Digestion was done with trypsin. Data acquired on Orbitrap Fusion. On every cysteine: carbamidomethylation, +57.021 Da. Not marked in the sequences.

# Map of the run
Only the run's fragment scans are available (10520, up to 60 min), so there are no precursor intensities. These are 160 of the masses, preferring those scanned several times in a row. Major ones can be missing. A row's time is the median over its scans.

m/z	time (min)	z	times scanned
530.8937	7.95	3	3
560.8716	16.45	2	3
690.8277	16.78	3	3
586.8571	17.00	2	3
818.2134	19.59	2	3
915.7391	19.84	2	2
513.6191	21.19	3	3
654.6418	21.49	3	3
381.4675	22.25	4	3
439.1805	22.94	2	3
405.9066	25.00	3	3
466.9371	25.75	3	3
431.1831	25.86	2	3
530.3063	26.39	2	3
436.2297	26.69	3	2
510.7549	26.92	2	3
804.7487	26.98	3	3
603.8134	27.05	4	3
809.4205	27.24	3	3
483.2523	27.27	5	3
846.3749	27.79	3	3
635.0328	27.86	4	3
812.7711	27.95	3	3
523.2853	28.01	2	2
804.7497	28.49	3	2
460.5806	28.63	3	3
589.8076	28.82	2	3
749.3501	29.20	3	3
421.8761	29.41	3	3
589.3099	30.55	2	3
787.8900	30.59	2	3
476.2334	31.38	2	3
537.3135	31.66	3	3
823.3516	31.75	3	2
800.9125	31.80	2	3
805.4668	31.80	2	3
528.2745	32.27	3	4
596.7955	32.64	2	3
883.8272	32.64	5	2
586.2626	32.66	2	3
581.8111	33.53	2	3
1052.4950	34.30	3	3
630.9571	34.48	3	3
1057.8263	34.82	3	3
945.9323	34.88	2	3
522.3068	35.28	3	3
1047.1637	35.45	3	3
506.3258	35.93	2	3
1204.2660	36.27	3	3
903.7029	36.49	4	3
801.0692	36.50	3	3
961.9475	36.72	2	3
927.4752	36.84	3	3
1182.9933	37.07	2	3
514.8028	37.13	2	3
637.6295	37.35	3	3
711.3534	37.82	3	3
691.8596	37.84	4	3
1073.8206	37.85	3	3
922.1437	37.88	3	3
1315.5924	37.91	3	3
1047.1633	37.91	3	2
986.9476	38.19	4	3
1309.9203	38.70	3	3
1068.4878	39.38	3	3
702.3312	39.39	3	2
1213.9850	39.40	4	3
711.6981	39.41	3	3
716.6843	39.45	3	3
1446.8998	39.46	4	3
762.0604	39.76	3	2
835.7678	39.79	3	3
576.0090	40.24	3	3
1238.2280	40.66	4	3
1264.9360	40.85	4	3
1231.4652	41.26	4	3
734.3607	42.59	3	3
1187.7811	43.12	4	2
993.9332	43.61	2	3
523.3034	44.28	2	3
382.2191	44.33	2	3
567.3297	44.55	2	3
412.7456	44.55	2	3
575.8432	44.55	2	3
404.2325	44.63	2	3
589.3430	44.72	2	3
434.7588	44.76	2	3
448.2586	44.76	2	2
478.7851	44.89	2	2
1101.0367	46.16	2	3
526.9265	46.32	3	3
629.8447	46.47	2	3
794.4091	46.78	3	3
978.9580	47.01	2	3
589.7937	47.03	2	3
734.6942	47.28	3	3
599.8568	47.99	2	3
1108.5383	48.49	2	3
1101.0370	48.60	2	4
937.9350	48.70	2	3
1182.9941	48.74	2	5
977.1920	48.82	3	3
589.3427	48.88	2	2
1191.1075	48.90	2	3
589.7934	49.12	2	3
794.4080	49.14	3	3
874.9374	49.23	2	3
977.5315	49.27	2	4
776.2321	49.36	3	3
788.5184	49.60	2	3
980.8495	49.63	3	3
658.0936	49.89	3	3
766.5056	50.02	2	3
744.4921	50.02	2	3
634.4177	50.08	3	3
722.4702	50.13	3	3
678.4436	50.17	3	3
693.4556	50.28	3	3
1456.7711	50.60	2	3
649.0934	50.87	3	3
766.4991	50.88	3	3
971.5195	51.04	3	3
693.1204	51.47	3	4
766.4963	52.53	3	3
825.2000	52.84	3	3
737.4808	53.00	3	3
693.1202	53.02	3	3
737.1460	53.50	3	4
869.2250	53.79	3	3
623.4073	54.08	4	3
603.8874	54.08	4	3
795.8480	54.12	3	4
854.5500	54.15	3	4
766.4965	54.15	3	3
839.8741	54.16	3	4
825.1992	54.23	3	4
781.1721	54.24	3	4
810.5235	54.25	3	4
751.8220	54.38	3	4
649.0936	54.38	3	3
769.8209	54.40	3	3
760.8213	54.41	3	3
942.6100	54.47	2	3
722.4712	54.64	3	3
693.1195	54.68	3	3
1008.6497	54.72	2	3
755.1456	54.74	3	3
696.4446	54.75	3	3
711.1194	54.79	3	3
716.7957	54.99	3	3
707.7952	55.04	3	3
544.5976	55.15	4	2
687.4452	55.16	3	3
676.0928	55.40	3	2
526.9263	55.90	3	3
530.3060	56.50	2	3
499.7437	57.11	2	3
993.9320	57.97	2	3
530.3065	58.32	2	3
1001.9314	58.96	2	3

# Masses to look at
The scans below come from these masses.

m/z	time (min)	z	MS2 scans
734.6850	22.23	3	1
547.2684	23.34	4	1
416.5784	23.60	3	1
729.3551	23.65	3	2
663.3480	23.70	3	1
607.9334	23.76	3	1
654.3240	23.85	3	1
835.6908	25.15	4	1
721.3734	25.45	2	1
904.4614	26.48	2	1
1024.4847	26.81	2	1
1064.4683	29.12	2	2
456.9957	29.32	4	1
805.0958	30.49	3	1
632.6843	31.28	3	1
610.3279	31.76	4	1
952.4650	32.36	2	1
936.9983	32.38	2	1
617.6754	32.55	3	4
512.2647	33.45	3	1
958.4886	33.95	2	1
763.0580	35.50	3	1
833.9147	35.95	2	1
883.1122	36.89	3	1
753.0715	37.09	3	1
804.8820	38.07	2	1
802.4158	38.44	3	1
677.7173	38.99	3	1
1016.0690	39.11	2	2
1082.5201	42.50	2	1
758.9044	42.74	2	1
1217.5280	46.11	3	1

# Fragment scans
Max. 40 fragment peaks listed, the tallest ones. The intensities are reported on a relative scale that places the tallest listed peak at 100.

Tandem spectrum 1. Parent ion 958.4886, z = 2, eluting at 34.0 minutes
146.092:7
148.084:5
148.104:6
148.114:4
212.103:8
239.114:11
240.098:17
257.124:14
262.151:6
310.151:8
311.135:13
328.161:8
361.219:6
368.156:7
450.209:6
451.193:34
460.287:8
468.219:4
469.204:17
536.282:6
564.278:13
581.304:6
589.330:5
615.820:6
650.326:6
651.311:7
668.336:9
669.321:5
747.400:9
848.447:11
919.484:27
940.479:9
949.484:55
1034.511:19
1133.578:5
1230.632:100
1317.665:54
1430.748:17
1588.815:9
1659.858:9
Suggested sequence: QQAVCVRHAFKHYGSK (prob. 60%)
Peak identities:
| m/z | ion |
|---|---|
| 1230.632 | y10 |
| 615.820 | y10^2 |
| 1588.815 | y13 |
| 1659.858 | y14 |
| 257.124 | b2 |
| 328.161 | b3 |
| 848.447 | y7-18 |
| 919.484 | y8-18 |
| 239.114 | b2-18 |
| 240.098 | b2-17 |
| 310.151 | b3-18 |
| 311.135 | b3-17 |
| 949.484 | parent-18^2 |

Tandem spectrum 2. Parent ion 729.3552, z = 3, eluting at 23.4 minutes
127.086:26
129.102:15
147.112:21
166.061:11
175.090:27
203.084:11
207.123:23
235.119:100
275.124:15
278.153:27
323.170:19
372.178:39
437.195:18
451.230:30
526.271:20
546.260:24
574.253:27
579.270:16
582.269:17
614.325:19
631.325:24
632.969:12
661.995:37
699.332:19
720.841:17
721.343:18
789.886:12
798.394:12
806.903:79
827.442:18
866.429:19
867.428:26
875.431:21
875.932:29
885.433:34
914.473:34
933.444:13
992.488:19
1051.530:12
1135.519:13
Suggested sequence: AMPHHPQAQHHSVPPQQMK (prob. 99%)
Peak identities:
| m/z | ion |
|---|---|
| 147.112 | y1 |
| 278.153 | y2 |
| 631.325 | y5 |
| 827.442 | y7 |
| 914.473 | y8 |
| 1051.530 | y9 |
| 526.271 | y9^2 |
| 806.903 | y14^2 |
| 875.431 | y15^2 |
| 992.488 | y17^2 |
| 661.995 | y17^3 |
| 203.084 | b2 |
| 437.195 | b4 |
| 574.253 | b5 |
| 1135.519 | b10 |
| 129.102 | y1-18 |
| 798.394 | y14-17^2 |
| 866.429 | y15-18^2 |
| 720.841 | b13-18^2 |
| 175.090 | a2 |
| 546.260 | a5 |
| 207.123 | internal-PH-28 |
| 235.119 | internal-PH |
| 275.124 | internal-HH |
| 323.170 | internal-PPQ |
| 372.178 | internal-PHH |
| 451.230 | internal-PPQQ |
| 582.269 | internal-PPQQM |
| 699.332 | internal-PQAQHH |
| 721.343 | b13-18^2 13C |
| 875.932 | y15^2 13C |

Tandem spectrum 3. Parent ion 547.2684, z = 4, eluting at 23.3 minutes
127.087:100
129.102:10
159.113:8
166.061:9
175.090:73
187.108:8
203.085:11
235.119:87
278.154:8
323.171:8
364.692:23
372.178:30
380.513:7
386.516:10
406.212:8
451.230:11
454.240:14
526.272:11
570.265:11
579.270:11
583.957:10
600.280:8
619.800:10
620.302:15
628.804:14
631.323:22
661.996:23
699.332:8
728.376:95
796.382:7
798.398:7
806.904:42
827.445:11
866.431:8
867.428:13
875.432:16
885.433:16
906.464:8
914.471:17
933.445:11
The same neutral mass as scan 2, in a different charge state and at about the same time. Recurring here: that scan's y2, y5, y7, y8, y9^2, y14^2, y15^2 and y17^3.
Suggested sequence: AMPHHPQAQHHSVPPQQMK (prob. 99%)
Peak identities:
| m/z | ion |
|---|---|
| 278.154 | y2 |
| 406.212 | y3 |
| 631.323 | y5 |
| 728.376 | y6 |
| 364.692 | y6^2 |
| 827.445 | y7 |
| 914.471 | y8 |
| 526.272 | y9^2 |
| 806.904 | y14^2 |
| 875.432 | y15^2 |
| 583.957 | y15^3 |
| 661.996 | y17^3 |
| 203.085 | b2 |
| 129.102 | y1-18 |
| 798.398 | y14-17^2 |
| 866.431 | y15-18^2 |
| 175.090 | a2 |
| 159.113 | internal-SV-28 |
| 187.108 | internal-SV |
| 235.119 | internal-PH |
| 323.171 | internal-PPQ |
| 372.178 | internal-PHH |
| 451.230 | internal-PPQQ |
| 699.332 | internal-PQAQHH |

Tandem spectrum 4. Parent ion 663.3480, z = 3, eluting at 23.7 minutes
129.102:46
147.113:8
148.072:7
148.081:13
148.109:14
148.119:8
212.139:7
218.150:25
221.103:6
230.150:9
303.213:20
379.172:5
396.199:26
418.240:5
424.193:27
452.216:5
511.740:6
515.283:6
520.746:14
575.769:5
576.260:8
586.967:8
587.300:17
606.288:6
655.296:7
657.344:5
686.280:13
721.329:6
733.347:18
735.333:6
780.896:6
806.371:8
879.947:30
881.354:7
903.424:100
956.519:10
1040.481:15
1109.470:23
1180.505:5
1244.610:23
Suggested sequence: KTPTSTKPVESVAEDDKR (prob. 90%)
Peak identities:
| m/z | ion |
|---|---|
| 303.213 | y2 |
| 418.240 | y3 |
| 733.347 | y6 |
| 1244.610 | y11 |
| 780.896 | y14^2 |
| 879.947 | y16^2 |
| 586.967 | y16^3 |
| 230.150 | b2 |
| 515.283 | b5 |
| 212.139 | b2-18 |
| 657.344 | parent-18^3 |

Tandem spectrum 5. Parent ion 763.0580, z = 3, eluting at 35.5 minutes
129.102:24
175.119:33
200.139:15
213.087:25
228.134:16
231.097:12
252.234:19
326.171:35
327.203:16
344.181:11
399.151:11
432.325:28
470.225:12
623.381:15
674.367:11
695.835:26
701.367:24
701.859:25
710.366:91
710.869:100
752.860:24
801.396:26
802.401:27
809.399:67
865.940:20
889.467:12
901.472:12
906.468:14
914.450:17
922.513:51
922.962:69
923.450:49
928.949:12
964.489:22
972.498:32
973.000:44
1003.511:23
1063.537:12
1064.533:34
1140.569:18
Suggested sequence: ETIVNIINSYHNACQNLKR (prob. 99%)
Peak identities:
| m/z | ion |
|---|---|
| 175.119 | y1 |
| 889.467 | y7 |
| 1003.511 | y8 |
| 1140.569 | y9 |
| 695.835 | y11^2 |
| 752.860 | y12^2 |
| 809.399 | y13^2 |
| 865.940 | y14^2 |
| 922.962 | y15^2 |
| 972.498 | y16^2 |
| 231.097 | b2 |
| 344.181 | b3 |
| 200.139 | y3-17^2 |
| 801.396 | y6-17 |
| 914.450 | y15-17^2 |
| 213.087 | b2-18 |
| 326.171 | b3-18 |
| 228.134 | internal-NI |
| 327.203 | internal-IVN |
| 802.401 | y6-17 13C |
| 973.000 | y16^2 13C |

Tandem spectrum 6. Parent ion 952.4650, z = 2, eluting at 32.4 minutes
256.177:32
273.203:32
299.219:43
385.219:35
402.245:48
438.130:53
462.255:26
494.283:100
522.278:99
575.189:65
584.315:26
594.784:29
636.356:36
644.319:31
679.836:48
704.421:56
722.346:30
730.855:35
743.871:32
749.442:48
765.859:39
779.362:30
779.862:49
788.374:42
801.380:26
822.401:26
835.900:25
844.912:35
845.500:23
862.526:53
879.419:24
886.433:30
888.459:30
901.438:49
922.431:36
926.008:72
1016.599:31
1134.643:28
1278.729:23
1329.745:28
Suggested sequence: VREHPILGPYVQDLSK and an iron(III) ion in place of three protons (+52.911 Da), position not fixed by the fragments (prob. 40%)
Peak identities:
| m/z | ion |
|---|---|
| 256.177 | b2 |
| 385.219 | b3 |
| 522.278 | b4 |
| 845.500 | b7 |
| 779.362 | b13^2 |
| 835.900 | b14^2 |
| 879.419 | b15^2 |
| 494.283 | a4 |
| 779.862 | b13^2 13C |

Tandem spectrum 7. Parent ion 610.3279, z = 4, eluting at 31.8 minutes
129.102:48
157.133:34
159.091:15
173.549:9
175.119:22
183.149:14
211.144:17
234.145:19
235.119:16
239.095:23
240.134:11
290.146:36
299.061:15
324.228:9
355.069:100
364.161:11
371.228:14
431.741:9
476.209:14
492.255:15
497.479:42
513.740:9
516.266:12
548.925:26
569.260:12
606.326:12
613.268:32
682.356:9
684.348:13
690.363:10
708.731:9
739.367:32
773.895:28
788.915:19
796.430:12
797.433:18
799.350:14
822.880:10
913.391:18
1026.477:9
Suggested sequence: KLEPHEKPLLVQLNWHADDR (prob. 90%)
Peak identities:
| m/z | ion |
|---|---|
| 175.119 | y1 |
| 290.146 | y2 |
| 476.209 | y4 |
| 613.268 | y5 |
| 799.350 | y6 |
| 913.391 | y7 |
| 1026.477 | y8 |
| 513.740 | y8^2 |
| 788.915 | y13^2 |
| 371.228 | b3 |
| 431.741 | b7^2 |
| 569.260 | y9-17^2 |
| 324.228 | internal-PLL |
| 364.161 | internal-EPH |
| 492.255 | internal-PHEK |
| 159.091 | imm W |

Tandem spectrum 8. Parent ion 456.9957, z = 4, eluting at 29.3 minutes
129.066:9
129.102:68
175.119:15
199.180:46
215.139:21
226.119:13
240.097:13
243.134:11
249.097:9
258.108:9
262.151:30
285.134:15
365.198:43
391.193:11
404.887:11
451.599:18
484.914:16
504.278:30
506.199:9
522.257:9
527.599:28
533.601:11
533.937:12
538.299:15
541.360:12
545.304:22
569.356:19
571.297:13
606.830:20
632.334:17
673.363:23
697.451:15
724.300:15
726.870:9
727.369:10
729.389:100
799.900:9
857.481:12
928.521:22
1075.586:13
Suggested sequence: LLEQEHFAKPQIESR (prob. 99%)
Peak identities:
| m/z | ion |
|---|---|
| 175.119 | y1 |
| 262.151 | y2 |
| 391.193 | y3 |
| 504.278 | y4 |
| 632.334 | y5 |
| 729.389 | y6 |
| 365.198 | y6^2 |
| 857.481 | y7 |
| 928.521 | y8 |
| 1075.586 | y9 |
| 538.299 | y9^2 |
| 606.830 | y10^2 |
| 404.887 | y10^3 |
| 799.900 | y13^2 |
| 533.601 | y13^3 |
| 571.297 | y14^3 |
| 726.870 | y12-17^2 |
| 199.180 | a2 |
| 215.139 | internal-LE-28 |
| 226.119 | internal-PQ |
| 240.097 | internal-EQ-18 |
| 243.134 | internal-LE |
| 258.108 | internal-EQ |
| 285.134 | internal-HF |
| 533.937 | y13^3 13C |
| 727.369 | y12-17^2 13C |
Likely co-fragmented peptide: LRWLKQEQLR (3+, m/z 457.27): y4 545.304, b4 569.356, y5 673.363, b5 697.451

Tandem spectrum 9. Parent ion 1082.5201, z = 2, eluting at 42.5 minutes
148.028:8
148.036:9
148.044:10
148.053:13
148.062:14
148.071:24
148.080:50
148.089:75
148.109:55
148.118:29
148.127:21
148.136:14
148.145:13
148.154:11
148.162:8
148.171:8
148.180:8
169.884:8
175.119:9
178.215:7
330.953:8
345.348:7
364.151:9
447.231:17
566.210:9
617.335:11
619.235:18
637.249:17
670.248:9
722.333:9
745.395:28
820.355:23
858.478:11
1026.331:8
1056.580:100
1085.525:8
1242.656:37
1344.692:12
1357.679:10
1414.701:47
Suggested sequence: ASDFTDIGDWPTLGAAVSGGAR (prob. 90%)
Peak identities:
| m/z | ion |
|---|---|
| 175.119 | y1 |
| 447.231 | y5 |
| 617.335 | y7 |
| 745.395 | y9 |
| 858.478 | y10 |
| 1056.580 | y12 |
| 1242.656 | y13 |
| 1357.679 | y14 |
| 1414.701 | y15 |
| 637.249 | b6 |
| 619.235 | b6-18 |
| 364.151 | internal-DFT |

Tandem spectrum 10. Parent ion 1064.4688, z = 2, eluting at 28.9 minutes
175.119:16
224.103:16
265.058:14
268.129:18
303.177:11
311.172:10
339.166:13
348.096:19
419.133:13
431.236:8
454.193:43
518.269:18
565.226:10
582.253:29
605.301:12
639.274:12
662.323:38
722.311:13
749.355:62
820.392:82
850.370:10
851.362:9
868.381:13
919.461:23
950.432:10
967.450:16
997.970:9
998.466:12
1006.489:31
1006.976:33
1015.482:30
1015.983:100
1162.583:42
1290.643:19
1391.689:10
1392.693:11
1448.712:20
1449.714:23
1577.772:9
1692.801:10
Suggested sequence: S(+79.97)PTADQGTQVGSVASGSSQQR (prob. 85%)
Peak identities:
| m/z | ion |
|---|---|
| 175.119 | y1 |
| 303.177 | y2 |
| 431.236 | y3 |
| 518.269 | y4 |
| 605.301 | y5 |
| 662.323 | y6 |
| 749.355 | y7 |
| 820.392 | y8 |
| 919.461 | y9 |
| 1006.489 | y10 |
| 1162.583 | y12 |
| 1290.643 | y13 |
| 1391.689 | y14 |
| 1448.712 | y15 |
| 265.058 | b2 |
| 268.129 | b3-98 |
| 348.096 | b3-18 |
| 339.166 | b4-98 |
| 419.133 | b4-18 |
| 454.193 | b5-98 |
| 582.253 | b6-98 |
| 639.274 | b7-98 |
| 868.381 | b9-98 |
| 967.450 | b10-98 |
| 1015.482 | parent-98^2 |
| 1392.693 | y14 13C |
| 1449.714 | y15 13C |

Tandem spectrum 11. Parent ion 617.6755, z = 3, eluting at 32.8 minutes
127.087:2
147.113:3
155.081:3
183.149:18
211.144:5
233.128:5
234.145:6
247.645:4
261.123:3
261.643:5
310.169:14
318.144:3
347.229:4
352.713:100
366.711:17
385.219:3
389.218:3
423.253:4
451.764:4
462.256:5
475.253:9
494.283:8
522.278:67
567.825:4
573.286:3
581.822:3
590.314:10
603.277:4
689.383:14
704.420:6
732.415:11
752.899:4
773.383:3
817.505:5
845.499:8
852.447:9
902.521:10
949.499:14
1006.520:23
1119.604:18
Suggested sequence: VREHPILGPYVQDLSK (prob. 99%)
Peak identities:
| m/z | ion |
|---|---|
| 147.113 | y1 |
| 234.145 | y2 |
| 347.229 | y3 |
| 462.256 | y4 |
| 590.314 | y5 |
| 689.383 | y6 |
| 852.447 | y7 |
| 949.499 | y8 |
| 475.253 | y8^2 |
| 1006.520 | y9 |
| 1119.604 | y10 |
| 385.219 | b3 |
| 522.278 | b4 |
| 261.643 | b4^2 |
| 310.169 | b5^2 |
| 732.415 | b6 |
| 366.711 | b6^2 |
| 845.499 | b7 |
| 423.253 | b7^2 |
| 902.521 | b8 |
| 451.764 | b8^2 |
| 581.822 | b10^2 |
| 752.899 | b13^2 |
| 573.286 | y5-17 |
| 494.283 | a4 |
| 704.420 | a6 |
| 817.505 | a7 |
| 127.087 | internal-GP-28 |
| 155.081 | internal-GP |
| 183.149 | internal-PI-28 |
| 211.144 | internal-PI |
| 233.128 | internal-PY-28 |
| 261.123 | internal-PY |
| 318.144 | internal-GPY |
| 603.277 | internal-PYVQD |

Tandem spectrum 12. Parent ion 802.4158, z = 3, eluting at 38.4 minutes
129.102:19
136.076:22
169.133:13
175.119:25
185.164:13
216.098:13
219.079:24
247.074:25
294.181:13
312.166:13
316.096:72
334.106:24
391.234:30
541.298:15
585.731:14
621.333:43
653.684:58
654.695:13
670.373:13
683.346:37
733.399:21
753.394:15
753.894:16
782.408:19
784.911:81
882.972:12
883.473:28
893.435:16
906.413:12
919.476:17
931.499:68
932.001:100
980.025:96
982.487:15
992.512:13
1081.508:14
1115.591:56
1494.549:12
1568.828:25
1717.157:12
Suggested sequence: DMSIPPPVPNEIPVHVGEQPPR (prob. 99%)
Peak identities:
| m/z | ion |
|---|---|
| 175.119 | y1 |
| 683.346 | y6 |
| 782.408 | y7 |
| 919.476 | y8 |
| 1115.591 | y10 |
| 1568.828 | y14 |
| 784.911 | y14^2 |
| 882.972 | y16^2 |
| 931.499 | y17^2 |
| 980.025 | y18^2 |
| 247.074 | b2 |
| 334.106 | b3 |
| 316.096 | b3-18 |
| 219.079 | a2 |
| 294.181 | internal-PPV |
| 391.234 | internal-PPPV |
| 932.001 | y17^2 13C |

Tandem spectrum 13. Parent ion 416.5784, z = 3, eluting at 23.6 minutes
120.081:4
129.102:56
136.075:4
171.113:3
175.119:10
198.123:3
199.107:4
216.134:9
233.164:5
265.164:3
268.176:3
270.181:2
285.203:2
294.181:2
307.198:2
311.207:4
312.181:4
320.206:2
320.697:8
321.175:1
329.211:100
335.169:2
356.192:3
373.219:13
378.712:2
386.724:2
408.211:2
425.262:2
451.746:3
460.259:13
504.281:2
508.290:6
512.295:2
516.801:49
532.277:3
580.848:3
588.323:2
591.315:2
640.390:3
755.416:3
Suggested sequence: SKLFDKRPTR (prob. 99%)
Peak identities:
| m/z | ion |
|---|---|
| 175.119 | y1 |
| 373.219 | y3 |
| 265.164 | y4^2 |
| 329.211 | y5^2 |
| 386.724 | y6^2 |
| 460.259 | y7^2 |
| 516.801 | y8^2 |
| 580.848 | y9^2 |
| 216.134 | b2 |
| 591.315 | b5 |
| 356.192 | y3-17 |
| 512.295 | y4-17 |
| 640.390 | y5-17 |
| 320.206 | y5-18^2 |
| 320.697 | y5-17^2 |
| 755.416 | y6-17 |
| 451.746 | y7-17^2 |
| 508.290 | y8-17^2 |
| 198.123 | b2-18 |
| 199.107 | b2-17 |
| 311.207 | b3-18 |
| 285.203 | internal-KR |
| 504.281 | internal-KLFD |
| 120.081 | imm F |

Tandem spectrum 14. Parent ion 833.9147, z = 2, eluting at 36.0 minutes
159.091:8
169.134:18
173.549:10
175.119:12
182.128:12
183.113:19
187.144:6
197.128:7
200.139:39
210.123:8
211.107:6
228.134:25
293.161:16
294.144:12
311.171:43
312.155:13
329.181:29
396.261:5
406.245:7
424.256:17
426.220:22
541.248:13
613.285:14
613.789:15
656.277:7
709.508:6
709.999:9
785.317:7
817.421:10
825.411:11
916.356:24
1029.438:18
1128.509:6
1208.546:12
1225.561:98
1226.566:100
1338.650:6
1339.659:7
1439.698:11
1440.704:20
Suggested sequence: QVTLPVLMEDDNHR (prob. 99%)
Peak identities:
| m/z | ion |
|---|---|
| 175.119 | y1 |
| 426.220 | y3 |
| 541.248 | y4 |
| 656.277 | y5 |
| 785.317 | y6 |
| 916.356 | y7 |
| 1029.438 | y8 |
| 1128.509 | y9 |
| 1225.561 | y10 |
| 613.285 | y10^2 |
| 1338.650 | y11 |
| 1439.698 | y12 |
| 228.134 | b2 |
| 329.181 | b3 |
| 210.123 | b2-18 |
| 211.107 | b2-17 |
| 311.171 | b3-18 |
| 312.155 | b3-17 |
| 424.256 | b4-18 |
| 200.139 | a2 |
| 169.134 | internal-PV-28 |
| 197.128 | internal-PV |
| 613.789 | y10^2 13C |
| 1226.566 | y10 13C |
| 1339.659 | y11 13C |

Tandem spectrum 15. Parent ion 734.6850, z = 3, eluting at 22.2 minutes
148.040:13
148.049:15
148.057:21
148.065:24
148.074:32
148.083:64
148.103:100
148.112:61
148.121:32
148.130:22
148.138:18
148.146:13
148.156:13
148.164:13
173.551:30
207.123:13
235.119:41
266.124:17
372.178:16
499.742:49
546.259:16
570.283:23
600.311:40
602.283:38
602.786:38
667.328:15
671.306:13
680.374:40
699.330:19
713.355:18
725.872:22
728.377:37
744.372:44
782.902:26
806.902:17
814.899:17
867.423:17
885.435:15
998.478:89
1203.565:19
Compared with scan 3, this peptide measures about 15.99 Da heavier. Moved by the same mass, divided by the ion's charge: scan 3's y6 to 744.372, y14^2 to 814.899, y17^3 to 667.328.
Suggested sequence: AMPHHPQAQHHSVPPQQM(+15.99)K (prob. 50%); else AM(+15.99)PHHPQAQHHSVPPQQMK (prob. 5%)
The peaks do not settle the modification site.
Peak identities (top candidate):
| m/z | ion |
|---|---|
| 744.372 | y6 |
| 814.899 | y14^2 |
| 667.328 | y17^3 |
| 671.306 | b6 |
| 998.478 | b9 |
| 499.742 | b9^2 |
| 680.374 | y6-64 |
| 782.902 | y14-64^2 |
| 713.355 | parent-64^3 |

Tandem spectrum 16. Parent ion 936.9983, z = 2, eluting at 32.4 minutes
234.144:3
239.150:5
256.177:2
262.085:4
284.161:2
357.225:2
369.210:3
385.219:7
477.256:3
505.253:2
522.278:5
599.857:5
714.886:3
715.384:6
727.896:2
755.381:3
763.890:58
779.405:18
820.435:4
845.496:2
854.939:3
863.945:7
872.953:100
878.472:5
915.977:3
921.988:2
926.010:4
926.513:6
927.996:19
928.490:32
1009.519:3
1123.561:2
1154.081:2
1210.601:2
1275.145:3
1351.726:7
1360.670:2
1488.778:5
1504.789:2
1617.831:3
Suggested sequence: VREHPILGPYVQDLSK plus a sodium ion in place of a proton (+21.982 Da), site not determined (prob. 40%)
Peak identities:
| m/z | ion |
|---|---|
| 234.144 | y2 |
| 1351.726 | y12 |
| 1488.778 | y13 |
| 1617.831 | y14 |
| 256.177 | b2 |
| 385.219 | b3 |
| 522.278 | b4 |
| 845.496 | b7 |
| 763.890 | b13^2 |
| 820.435 | b14^2 |
| 863.945 | b15^2 |
| 239.150 | b2-17 |
| 505.253 | b4-17 |
| 715.384 | b6-17 |
| 755.381 | b13-17^2 |
| 854.939 | b15-18^2 |
| 357.225 | a3 |
| 927.996 | parent-18^2 |
| 928.490 | parent-17^2 |

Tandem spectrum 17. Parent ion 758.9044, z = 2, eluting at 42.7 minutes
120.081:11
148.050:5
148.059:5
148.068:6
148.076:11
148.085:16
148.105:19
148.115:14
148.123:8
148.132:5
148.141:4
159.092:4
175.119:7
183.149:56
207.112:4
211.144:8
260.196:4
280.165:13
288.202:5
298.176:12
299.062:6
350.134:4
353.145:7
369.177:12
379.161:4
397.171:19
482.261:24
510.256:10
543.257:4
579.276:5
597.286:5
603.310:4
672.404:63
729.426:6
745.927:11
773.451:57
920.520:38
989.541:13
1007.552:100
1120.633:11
Suggested sequence: (-17.03)-QSTPISFTPTSVLR (prob. 99%)
Peak identities:
| m/z | ion |
|---|---|
| 175.119 | y1 |
| 288.202 | y2 |
| 672.404 | y6 |
| 773.451 | y7 |
| 920.520 | y8 |
| 1007.552 | y9 |
| 1120.633 | y10 |
| 397.171 | b4 |
| 510.256 | b5 |
| 597.286 | b6 |
| 989.541 | y9-18 |
| 379.161 | b4-18 |
| 579.276 | b6-18 |
| 369.177 | a4 |
| 482.261 | a5 |
| 183.149 | internal-PI-28 |
| 211.144 | internal-PI |
| 280.165 | internal-PIS-18 |
| 298.176 | internal-PIS |
| 120.081 | imm F |

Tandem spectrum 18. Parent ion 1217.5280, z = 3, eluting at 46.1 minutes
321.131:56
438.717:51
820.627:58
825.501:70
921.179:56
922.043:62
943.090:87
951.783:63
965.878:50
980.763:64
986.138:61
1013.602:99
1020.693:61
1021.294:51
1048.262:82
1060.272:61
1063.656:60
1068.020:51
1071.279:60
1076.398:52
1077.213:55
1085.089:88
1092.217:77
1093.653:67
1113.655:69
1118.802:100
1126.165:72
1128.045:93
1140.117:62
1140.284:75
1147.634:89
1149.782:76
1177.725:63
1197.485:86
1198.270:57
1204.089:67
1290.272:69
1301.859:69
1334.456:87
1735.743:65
Suggested sequence: not identified

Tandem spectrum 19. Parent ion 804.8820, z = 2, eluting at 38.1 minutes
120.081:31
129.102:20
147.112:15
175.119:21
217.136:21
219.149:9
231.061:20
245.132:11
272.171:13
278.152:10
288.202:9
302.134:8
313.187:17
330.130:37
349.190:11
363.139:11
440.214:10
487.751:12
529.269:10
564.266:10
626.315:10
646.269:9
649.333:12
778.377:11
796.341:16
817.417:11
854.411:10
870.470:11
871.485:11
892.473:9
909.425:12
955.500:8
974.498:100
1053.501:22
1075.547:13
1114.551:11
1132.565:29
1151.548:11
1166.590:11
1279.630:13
Suggested sequence: DDVFGTPVENSVAMK (prob. 99%)
Peak identities:
| m/z | ion |
|---|---|
| 147.112 | y1 |
| 278.152 | y2 |
| 349.190 | y3 |
| 649.333 | y6 |
| 778.377 | y7 |
| 974.498 | y9 |
| 487.751 | y9^2 |
| 1075.547 | y10 |
| 1132.565 | y11 |
| 1279.630 | y12 |
| 231.061 | b2 |
| 330.130 | b3 |
| 129.102 | y1-18 |
| 529.269 | y10-18^2 |
| 1114.551 | y11-18 |
| 302.134 | a3 |
| 440.214 | internal-PVEN |
| 626.315 | internal-PVENSV |
| 120.081 | imm F |

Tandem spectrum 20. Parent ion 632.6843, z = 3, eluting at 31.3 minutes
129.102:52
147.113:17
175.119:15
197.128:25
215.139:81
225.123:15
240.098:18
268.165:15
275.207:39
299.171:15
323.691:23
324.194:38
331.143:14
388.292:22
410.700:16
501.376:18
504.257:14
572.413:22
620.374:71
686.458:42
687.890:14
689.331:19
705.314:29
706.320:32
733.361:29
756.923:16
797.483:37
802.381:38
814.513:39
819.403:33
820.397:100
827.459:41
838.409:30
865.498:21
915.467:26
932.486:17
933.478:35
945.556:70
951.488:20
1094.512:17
Suggested sequence: ELAAHTQSIMQNALIKK (prob. 99%)
Peak identities:
| m/z | ion |
|---|---|
| 147.113 | y1 |
| 275.207 | y2 |
| 388.292 | y3 |
| 501.376 | y4 |
| 572.413 | y5 |
| 686.458 | y6 |
| 814.513 | y7 |
| 945.556 | y8 |
| 687.890 | y12^2 |
| 827.459 | y15^2 |
| 838.409 | b8 |
| 951.488 | b9 |
| 129.102 | y1-18 |
| 797.483 | y7-17 |
| 225.123 | b2-18 |
| 504.257 | b5-18 |
| 733.361 | b7-18 |
| 820.397 | b8-18 |
| 410.700 | b8-18^2 |
| 933.478 | b9-18 |
| 689.331 | b13-18^2 |
| 215.139 | a2 |
| 299.171 | internal-NAL |

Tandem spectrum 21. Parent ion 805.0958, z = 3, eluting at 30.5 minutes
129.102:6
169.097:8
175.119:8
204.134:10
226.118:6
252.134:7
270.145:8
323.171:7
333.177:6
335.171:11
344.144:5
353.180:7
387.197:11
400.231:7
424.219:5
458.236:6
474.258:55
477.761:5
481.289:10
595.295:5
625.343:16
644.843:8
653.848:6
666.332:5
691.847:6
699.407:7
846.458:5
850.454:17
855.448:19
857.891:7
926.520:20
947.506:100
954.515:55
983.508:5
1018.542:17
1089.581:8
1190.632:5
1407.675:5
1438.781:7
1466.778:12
Suggested sequence: RQPVPGGYVPATTAAPPQPQPQR (prob. 99%)
Peak identities:
| m/z | ion |
|---|---|
| 175.119 | y1 |
| 400.231 | y3 |
| 625.343 | y5 |
| 850.454 | y7 |
| 947.506 | y8 |
| 474.258 | y8^2 |
| 1018.542 | y9 |
| 1089.581 | y10 |
| 1190.632 | y11 |
| 481.289 | b4 |
| 855.448 | b8 |
| 954.515 | b9 |
| 477.761 | b9^2 |
| 1466.778 | b15 |
| 653.848 | b13-18^2 |
| 926.520 | a9 |
| 1438.781 | a15 |
| 169.097 | internal-PA |
| 226.118 | internal-QP |
| 252.134 | internal-PAT-18 |
| 270.145 | internal-PAT |
| 323.171 | internal-PPQ |

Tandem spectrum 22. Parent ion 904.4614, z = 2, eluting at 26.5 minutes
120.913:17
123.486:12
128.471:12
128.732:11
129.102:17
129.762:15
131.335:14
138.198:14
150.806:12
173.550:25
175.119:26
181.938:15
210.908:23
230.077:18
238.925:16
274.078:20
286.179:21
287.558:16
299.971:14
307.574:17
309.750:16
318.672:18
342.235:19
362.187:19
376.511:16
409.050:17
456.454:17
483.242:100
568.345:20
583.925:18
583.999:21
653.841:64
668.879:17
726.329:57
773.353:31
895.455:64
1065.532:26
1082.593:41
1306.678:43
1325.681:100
Suggested sequence: AITVANQIRDQDHNGR (prob. 90%)
Peak identities:
| m/z | ion |
|---|---|
| 175.119 | y1 |
| 483.242 | y4 |
| 726.329 | y6 |
| 286.179 | b3 |
| 1082.593 | b10 |
| 1325.681 | b12 |
| 895.455 | parent-18^2 |

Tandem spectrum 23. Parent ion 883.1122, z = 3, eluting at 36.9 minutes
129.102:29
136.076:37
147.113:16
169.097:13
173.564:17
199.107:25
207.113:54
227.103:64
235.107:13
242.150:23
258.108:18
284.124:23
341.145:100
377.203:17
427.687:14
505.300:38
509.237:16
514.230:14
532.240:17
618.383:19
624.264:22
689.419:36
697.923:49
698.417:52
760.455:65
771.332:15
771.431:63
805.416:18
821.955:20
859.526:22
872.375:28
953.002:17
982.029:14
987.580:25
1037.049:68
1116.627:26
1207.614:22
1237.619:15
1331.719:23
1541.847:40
Suggested sequence: AYPENPADFTPLSQEQVAAIKTEK (prob. 99%)
Peak identities:
| m/z | ion |
|---|---|
| 147.113 | y1 |
| 377.203 | y3 |
| 505.300 | y4 |
| 618.383 | y5 |
| 689.419 | y6 |
| 760.455 | y7 |
| 859.526 | y8 |
| 987.580 | y9 |
| 1116.627 | y10 |
| 1331.719 | y12 |
| 1541.847 | y14 |
| 771.431 | y14^2 |
| 821.955 | y15^2 |
| 953.002 | y17^2 |
| 1037.049 | y19^2 |
| 235.107 | b2 |
| 129.102 | y1-18 |
| 207.113 | a2 |
| 169.097 | internal-PA |
| 199.107 | internal-TP |
| 227.103 | internal-PE |
| 242.150 | internal-VAA |
| 258.108 | internal-QE |
| 284.124 | internal-PAD |
| 341.145 | internal-PEN |
| 509.237 | internal-PENPA |
| 532.240 | internal-PADFT |
| 624.264 | internal-PENPAD |
| 136.076 | imm Y |

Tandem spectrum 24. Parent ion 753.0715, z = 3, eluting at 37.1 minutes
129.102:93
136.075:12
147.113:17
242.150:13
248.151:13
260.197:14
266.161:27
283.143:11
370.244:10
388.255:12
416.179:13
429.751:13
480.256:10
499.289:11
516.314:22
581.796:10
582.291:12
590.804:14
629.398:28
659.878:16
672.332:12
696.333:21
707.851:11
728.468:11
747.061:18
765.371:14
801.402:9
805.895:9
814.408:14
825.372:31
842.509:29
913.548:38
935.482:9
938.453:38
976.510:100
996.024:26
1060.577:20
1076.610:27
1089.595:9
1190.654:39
Suggested sequence: HKDVTDELKNYANVIQQLK selected as M+1 (prob. 99%)
Peak identities:
| m/z | ion |
|---|---|
| 147.113 | y1 |
| 260.197 | y2 |
| 388.255 | y3 |
| 516.314 | y4 |
| 629.398 | y5 |
| 728.468 | y6 |
| 842.509 | y7 |
| 913.548 | y8 |
| 1076.610 | y9 |
| 1190.654 | y10 |
| 659.878 | y11^2 |
| 996.024 | y17^2 |
| 266.161 | b2 |
| 480.256 | b4 |
| 696.333 | b6 |
| 825.372 | b7 |
| 938.453 | b8 |
| 590.804 | b10^2 |
| 672.332 | b11^2 |
| 707.851 | b12^2 |
| 814.408 | b14^2 |
| 129.102 | y1-18 |
| 370.244 | y3-18 |
| 499.289 | y4-17 |
| 248.151 | b2-18 |
| 581.796 | b10-18^2 |
| 582.291 | b10-17^2 |
| 805.895 | b14-17^2 |
| 747.061 | parent-17^3 |
| 242.150 | internal-IQ |
| 136.075 | imm Y |

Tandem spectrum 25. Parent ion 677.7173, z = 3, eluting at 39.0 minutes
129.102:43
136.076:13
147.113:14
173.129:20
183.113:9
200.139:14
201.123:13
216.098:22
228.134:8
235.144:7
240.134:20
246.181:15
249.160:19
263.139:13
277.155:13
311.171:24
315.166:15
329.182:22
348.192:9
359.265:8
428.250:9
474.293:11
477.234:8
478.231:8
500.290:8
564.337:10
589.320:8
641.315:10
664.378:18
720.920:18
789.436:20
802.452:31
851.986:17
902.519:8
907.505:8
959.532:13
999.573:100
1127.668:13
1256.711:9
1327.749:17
Suggested sequence: LSQVYIAEKPLSIDDIVK (prob. 99%)
Peak identities:
| m/z | ion |
|---|---|
| 147.113 | y1 |
| 246.181 | y2 |
| 359.265 | y3 |
| 474.293 | y4 |
| 589.320 | y5 |
| 789.436 | y7 |
| 902.519 | y8 |
| 999.573 | y9 |
| 500.290 | y9^2 |
| 1127.668 | y10 |
| 564.337 | y10^2 |
| 1256.711 | y11 |
| 1327.749 | y12 |
| 664.378 | y12^2 |
| 720.920 | y13^2 |
| 802.452 | y14^2 |
| 851.986 | y15^2 |
| 959.532 | y17^2 |
| 201.123 | b2 |
| 329.182 | b3 |
| 428.250 | b4 |
| 129.102 | y1-18 |
| 907.505 | y16-17^2 |
| 183.113 | b2-18 |
| 311.171 | b3-18 |
| 173.129 | a2 |
| 200.139 | internal-QV-28 |
| 216.098 | internal-SQ |
| 228.134 | internal-QV |
| 235.144 | internal-VY-28 |
| 249.160 | internal-YI-28 |
| 263.139 | internal-VY |
| 277.155 | internal-YI |
| 315.166 | internal-SQV |
| 348.192 | internal-YIA |
| 477.234 | internal-YIAE |
| 478.231 | internal-SQVY |
| 641.315 | internal-PLSIDD |
| 136.076 | imm Y |

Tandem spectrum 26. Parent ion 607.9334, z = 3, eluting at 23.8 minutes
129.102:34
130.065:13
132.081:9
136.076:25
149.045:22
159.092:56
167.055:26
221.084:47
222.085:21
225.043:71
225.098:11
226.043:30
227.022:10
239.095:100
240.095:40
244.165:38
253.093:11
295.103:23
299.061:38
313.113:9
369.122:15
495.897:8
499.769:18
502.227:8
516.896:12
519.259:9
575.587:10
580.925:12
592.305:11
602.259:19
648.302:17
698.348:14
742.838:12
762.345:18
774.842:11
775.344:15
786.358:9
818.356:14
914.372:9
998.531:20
Suggested sequence: WSHDKYNENEQM(+15.99)PK (prob. 90%)
Peak identities:
| m/z | ion |
|---|---|
| 244.165 | y2 |
| 519.259 | y4 |
| 648.302 | y5 |
| 762.345 | y6 |
| 774.842 | y12^2 |
| 516.896 | y12^3 |
| 818.356 | y13^2 |
| 129.102 | y1-18 |
| 502.227 | y4-17 |
| 698.348 | y6-64 |
| 742.838 | y12-64^2 |
| 786.358 | y13-64^2 |
| 914.372 | b7-17 |
| 602.259 | parent-17^3 |
| 136.076 | imm Y |
| 159.092 | imm W |
| 775.344 | y12^2 13C |

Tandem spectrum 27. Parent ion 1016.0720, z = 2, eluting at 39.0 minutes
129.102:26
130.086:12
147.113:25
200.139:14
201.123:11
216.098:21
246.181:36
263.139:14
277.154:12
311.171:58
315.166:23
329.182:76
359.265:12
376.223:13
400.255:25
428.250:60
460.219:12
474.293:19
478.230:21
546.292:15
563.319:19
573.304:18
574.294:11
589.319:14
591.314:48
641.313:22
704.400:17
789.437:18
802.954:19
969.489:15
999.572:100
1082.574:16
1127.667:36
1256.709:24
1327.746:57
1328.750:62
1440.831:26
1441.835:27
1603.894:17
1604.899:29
The same neutral mass as scan 25, in a different charge state and at about the same time. Recurring here: scan 25's y3, y4, y5, y7, y9, y10, y11 and y12.
Suggested sequence: LSQVYIAEKPLSIDDIVK (prob. 99%)
Peak identities:
| m/z | ion |
|---|---|
| 147.113 | y1 |
| 246.181 | y2 |
| 359.265 | y3 |
| 474.293 | y4 |
| 589.319 | y5 |
| 789.437 | y7 |
| 999.572 | y9 |
| 1127.667 | y10 |
| 1256.709 | y11 |
| 1327.746 | y12 |
| 1440.831 | y13 |
| 1603.894 | y14 |
| 201.123 | b2 |
| 329.182 | b3 |
| 428.250 | b4 |
| 591.314 | b5 |
| 704.400 | b6 |
| 129.102 | y1-18 |
| 130.086 | y1-17 |
| 311.171 | b3-18 |
| 573.304 | b5-18 |
| 400.255 | a4 |
| 563.319 | a5 |
| 216.098 | internal-SQ |
| 263.139 | internal-VY |
| 277.154 | internal-YI |
| 315.166 | internal-SQV |
| 376.223 | internal-VYI |
| 478.230 | internal-SQVY |
| 641.313 | internal-PLSIDD |
| 1328.750 | y12 13C |
| 1441.835 | y13 13C |
| 1604.899 | y14 13C |

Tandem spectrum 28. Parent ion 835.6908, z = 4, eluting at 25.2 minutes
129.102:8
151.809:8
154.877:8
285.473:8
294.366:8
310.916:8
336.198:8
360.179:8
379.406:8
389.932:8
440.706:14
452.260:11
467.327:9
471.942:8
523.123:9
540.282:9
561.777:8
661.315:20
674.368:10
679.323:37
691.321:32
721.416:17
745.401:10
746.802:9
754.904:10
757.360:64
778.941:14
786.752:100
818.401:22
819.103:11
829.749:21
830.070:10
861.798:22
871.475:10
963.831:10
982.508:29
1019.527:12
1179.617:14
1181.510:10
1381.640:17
Suggested sequence: RKEGGNDPKPPGLAAGASGAPAAQGGRPPPQPAHK (prob. 60%)
Peak identities:
| m/z | ion |
|---|---|
| 452.260 | y4 |
| 871.475 | y8 |
| 754.904 | y15^2 |
| 1179.617 | y26^2 |
| 786.752 | y26^3 |
| 861.798 | y28^3 |
| 757.360 | b7 |
| 285.473 | b8^3 |
| 982.508 | b9 |
| 540.282 | b10^2 |
| 1019.527 | b33^3 |
| 129.102 | y1-18 |

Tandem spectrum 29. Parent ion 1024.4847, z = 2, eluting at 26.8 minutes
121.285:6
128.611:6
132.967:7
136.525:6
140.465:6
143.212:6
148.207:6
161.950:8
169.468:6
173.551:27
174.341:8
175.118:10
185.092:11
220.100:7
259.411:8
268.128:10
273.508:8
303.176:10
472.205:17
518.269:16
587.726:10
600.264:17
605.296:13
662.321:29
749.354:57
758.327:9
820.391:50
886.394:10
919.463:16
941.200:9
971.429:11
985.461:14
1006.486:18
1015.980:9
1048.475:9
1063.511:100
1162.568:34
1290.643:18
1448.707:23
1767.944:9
Relative to scan 10, this peptide measures about 79.97 Da lighter. Recurring here: scan 10's y6, y7, y8, y9, y10, y12, y13 and y15. Shifted by that mass: that scan's b2 to 185.092.
Suggested sequence: SPTADQGTQVGSVASGSSQQR (prob. 99%)
Peak identities:
| m/z | ion |
|---|---|
| 175.118 | y1 |
| 303.176 | y2 |
| 518.269 | y4 |
| 605.296 | y5 |
| 662.321 | y6 |
| 749.354 | y7 |
| 820.391 | y8 |
| 919.463 | y9 |
| 1006.486 | y10 |
| 1063.511 | y11 |
| 1162.568 | y12 |
| 1290.643 | y13 |
| 1448.707 | y15 |
| 185.092 | b2 |
| 472.205 | b5 |
| 600.264 | b6 |
| 758.327 | b8 |
| 886.394 | b9 |
| 985.461 | b10 |
| 268.128 | b3-18 |
| 1015.980 | parent-17^2 |

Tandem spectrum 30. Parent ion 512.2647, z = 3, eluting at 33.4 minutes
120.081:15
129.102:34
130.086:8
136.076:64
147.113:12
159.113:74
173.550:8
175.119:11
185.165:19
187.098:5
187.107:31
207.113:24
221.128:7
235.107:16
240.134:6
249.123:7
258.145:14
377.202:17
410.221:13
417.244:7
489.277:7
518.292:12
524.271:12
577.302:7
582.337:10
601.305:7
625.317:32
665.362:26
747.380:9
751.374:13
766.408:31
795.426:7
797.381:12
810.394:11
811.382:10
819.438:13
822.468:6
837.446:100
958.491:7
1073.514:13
Suggested sequence: YAVKDYGLTFTEK (prob. 99%)
Peak identities:
| m/z | ion |
|---|---|
| 147.113 | y1 |
| 377.202 | y3 |
| 524.271 | y4 |
| 625.317 | y5 |
| 795.426 | y7 |
| 958.491 | y8 |
| 1073.514 | y9 |
| 601.305 | y10^2 |
| 235.107 | b2 |
| 577.302 | b5 |
| 797.381 | b7 |
| 129.102 | y1-18 |
| 130.086 | y1-17 |
| 258.145 | y2-18 |
| 207.113 | a2 |
| 120.081 | imm F |
| 136.076 | imm Y |

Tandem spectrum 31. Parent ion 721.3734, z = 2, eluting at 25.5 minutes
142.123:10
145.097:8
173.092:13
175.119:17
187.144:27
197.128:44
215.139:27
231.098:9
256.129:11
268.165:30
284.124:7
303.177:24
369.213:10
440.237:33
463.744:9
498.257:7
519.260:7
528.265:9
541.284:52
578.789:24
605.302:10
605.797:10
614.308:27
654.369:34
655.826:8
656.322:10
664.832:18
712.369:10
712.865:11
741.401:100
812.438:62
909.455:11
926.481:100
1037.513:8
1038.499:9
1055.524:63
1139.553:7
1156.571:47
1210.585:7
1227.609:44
Suggested sequence: LTATENASLTHQR (prob. 99%)
Peak identities:
| m/z | ion |
|---|---|
| 175.119 | y1 |
| 303.177 | y2 |
| 440.237 | y3 |
| 541.284 | y4 |
| 654.369 | y5 |
| 741.401 | y6 |
| 812.438 | y7 |
| 926.481 | y8 |
| 463.744 | y8^2 |
| 1055.524 | y9 |
| 528.265 | y9^2 |
| 1156.571 | y10 |
| 578.789 | y10^2 |
| 1227.609 | y11 |
| 614.308 | y11^2 |
| 664.832 | y12^2 |
| 215.139 | b2 |
| 909.455 | y8-17 |
| 1037.513 | y9-18 |
| 1038.499 | y9-17 |
| 519.260 | y9-18^2 |
| 1210.585 | y11-17 |
| 605.302 | y11-18^2 |
| 605.797 | y11-17^2 |
| 655.826 | y12-18^2 |
| 656.322 | y12-17^2 |
| 197.128 | b2-18 |
| 268.165 | b3-18 |
| 369.213 | b4-18 |
| 498.257 | b5-18 |
| 187.144 | a2 |
| 712.369 | parent-18^2 |
| 712.865 | parent-17^2 |
| 145.097 | internal-TA-28 |
| 173.092 | internal-TA |
| 231.098 | internal-TE |

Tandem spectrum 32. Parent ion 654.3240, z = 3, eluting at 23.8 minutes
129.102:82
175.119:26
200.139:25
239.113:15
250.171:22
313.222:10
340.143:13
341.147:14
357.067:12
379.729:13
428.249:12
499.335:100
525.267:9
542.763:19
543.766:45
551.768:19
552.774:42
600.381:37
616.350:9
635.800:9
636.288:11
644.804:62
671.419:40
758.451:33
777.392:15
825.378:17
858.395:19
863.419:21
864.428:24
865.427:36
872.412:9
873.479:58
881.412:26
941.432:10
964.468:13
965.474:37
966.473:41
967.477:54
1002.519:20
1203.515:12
Suggested sequence: AKLDNSNDTEDSATPVKR (prob. 99%)
Peak identities:
| m/z | ion |
|---|---|
| 175.119 | y1 |
| 499.335 | y4 |
| 250.171 | y4^2 |
| 600.381 | y5 |
| 671.419 | y6 |
| 758.451 | y7 |
| 379.729 | y7^2 |
| 873.479 | y8 |
| 1002.519 | y9 |
| 881.412 | y16^2 |
| 200.139 | b2 |
| 313.222 | b3 |
| 428.249 | b4 |
| 858.395 | b8 |
| 1203.515 | b11 |
| 872.412 | y16-18^2 |
| 525.267 | b5-17 |
| 941.432 | b9-18 |

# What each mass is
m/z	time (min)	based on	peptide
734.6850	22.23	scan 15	AMPHHPQAQHHSVPPQQM(+15.99)K (uncertain)
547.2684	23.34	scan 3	AMPHHPQAQHHSVPPQQMK
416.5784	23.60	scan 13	SKLFDKRPTR
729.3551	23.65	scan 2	AMPHHPQAQHHSVPPQQMK
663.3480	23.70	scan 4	KTPTSTKPVESVAEDDKR
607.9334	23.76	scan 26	WSHDKYNENEQM(+15.99)PK
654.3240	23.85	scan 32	AKLDNSNDTEDSATPVKR
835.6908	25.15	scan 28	RKEGGNDPKPPGLAAGASGAPAAQGGRPPPQPAHK (uncertain)
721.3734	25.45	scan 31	LTATENASLTHQR
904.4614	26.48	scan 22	AITVANQIRDQDHNGR
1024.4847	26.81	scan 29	SPTADQGTQVGSVASGSSQQR
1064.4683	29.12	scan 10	S(+79.97)PTADQGTQVGSVASGSSQQR
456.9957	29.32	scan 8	LLEQEHFAKPQIESR
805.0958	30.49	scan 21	RQPVPGGYVPATTAAPPQPQPQR
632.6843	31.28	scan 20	ELAAHTQSIMQNALIKK
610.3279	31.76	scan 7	KLEPHEKPLLVQLNWHADDR
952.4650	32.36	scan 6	VREHPILGPYVQDLSK plus an iron(III) ion in place of three protons (+52.911 Da), site not determined (only a guess)
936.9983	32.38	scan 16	VREHPILGPYVQDLSK with a sodium ion in place of a proton (+21.982 Da); the site is not settled (only a guess)
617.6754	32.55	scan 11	VREHPILGPYVQDLSK
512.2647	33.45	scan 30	YAVKDYGLTFTEK
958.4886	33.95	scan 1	QQAVCVRHAFKHYGSK (uncertain)
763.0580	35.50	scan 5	ETIVNIINSYHNACQNLKR
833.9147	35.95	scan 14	QVTLPVLMEDDNHR
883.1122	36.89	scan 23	AYPENPADFTPLSQEQVAAIKTEK
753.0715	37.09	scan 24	HKDVTDELKNYANVIQQLK selected as M+1
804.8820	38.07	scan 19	DDVFGTPVENSVAMK
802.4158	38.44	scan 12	DMSIPPPVPNEIPVHVGEQPPR
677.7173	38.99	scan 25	LSQVYIAEKPLSIDDIVK
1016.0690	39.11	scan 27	LSQVYIAEKPLSIDDIVK
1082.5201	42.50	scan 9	ASDFTDIGDWPTLGAAVSGGAR
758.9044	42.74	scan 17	(-17.03)-QSTPISFTPTSVLR
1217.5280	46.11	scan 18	unknown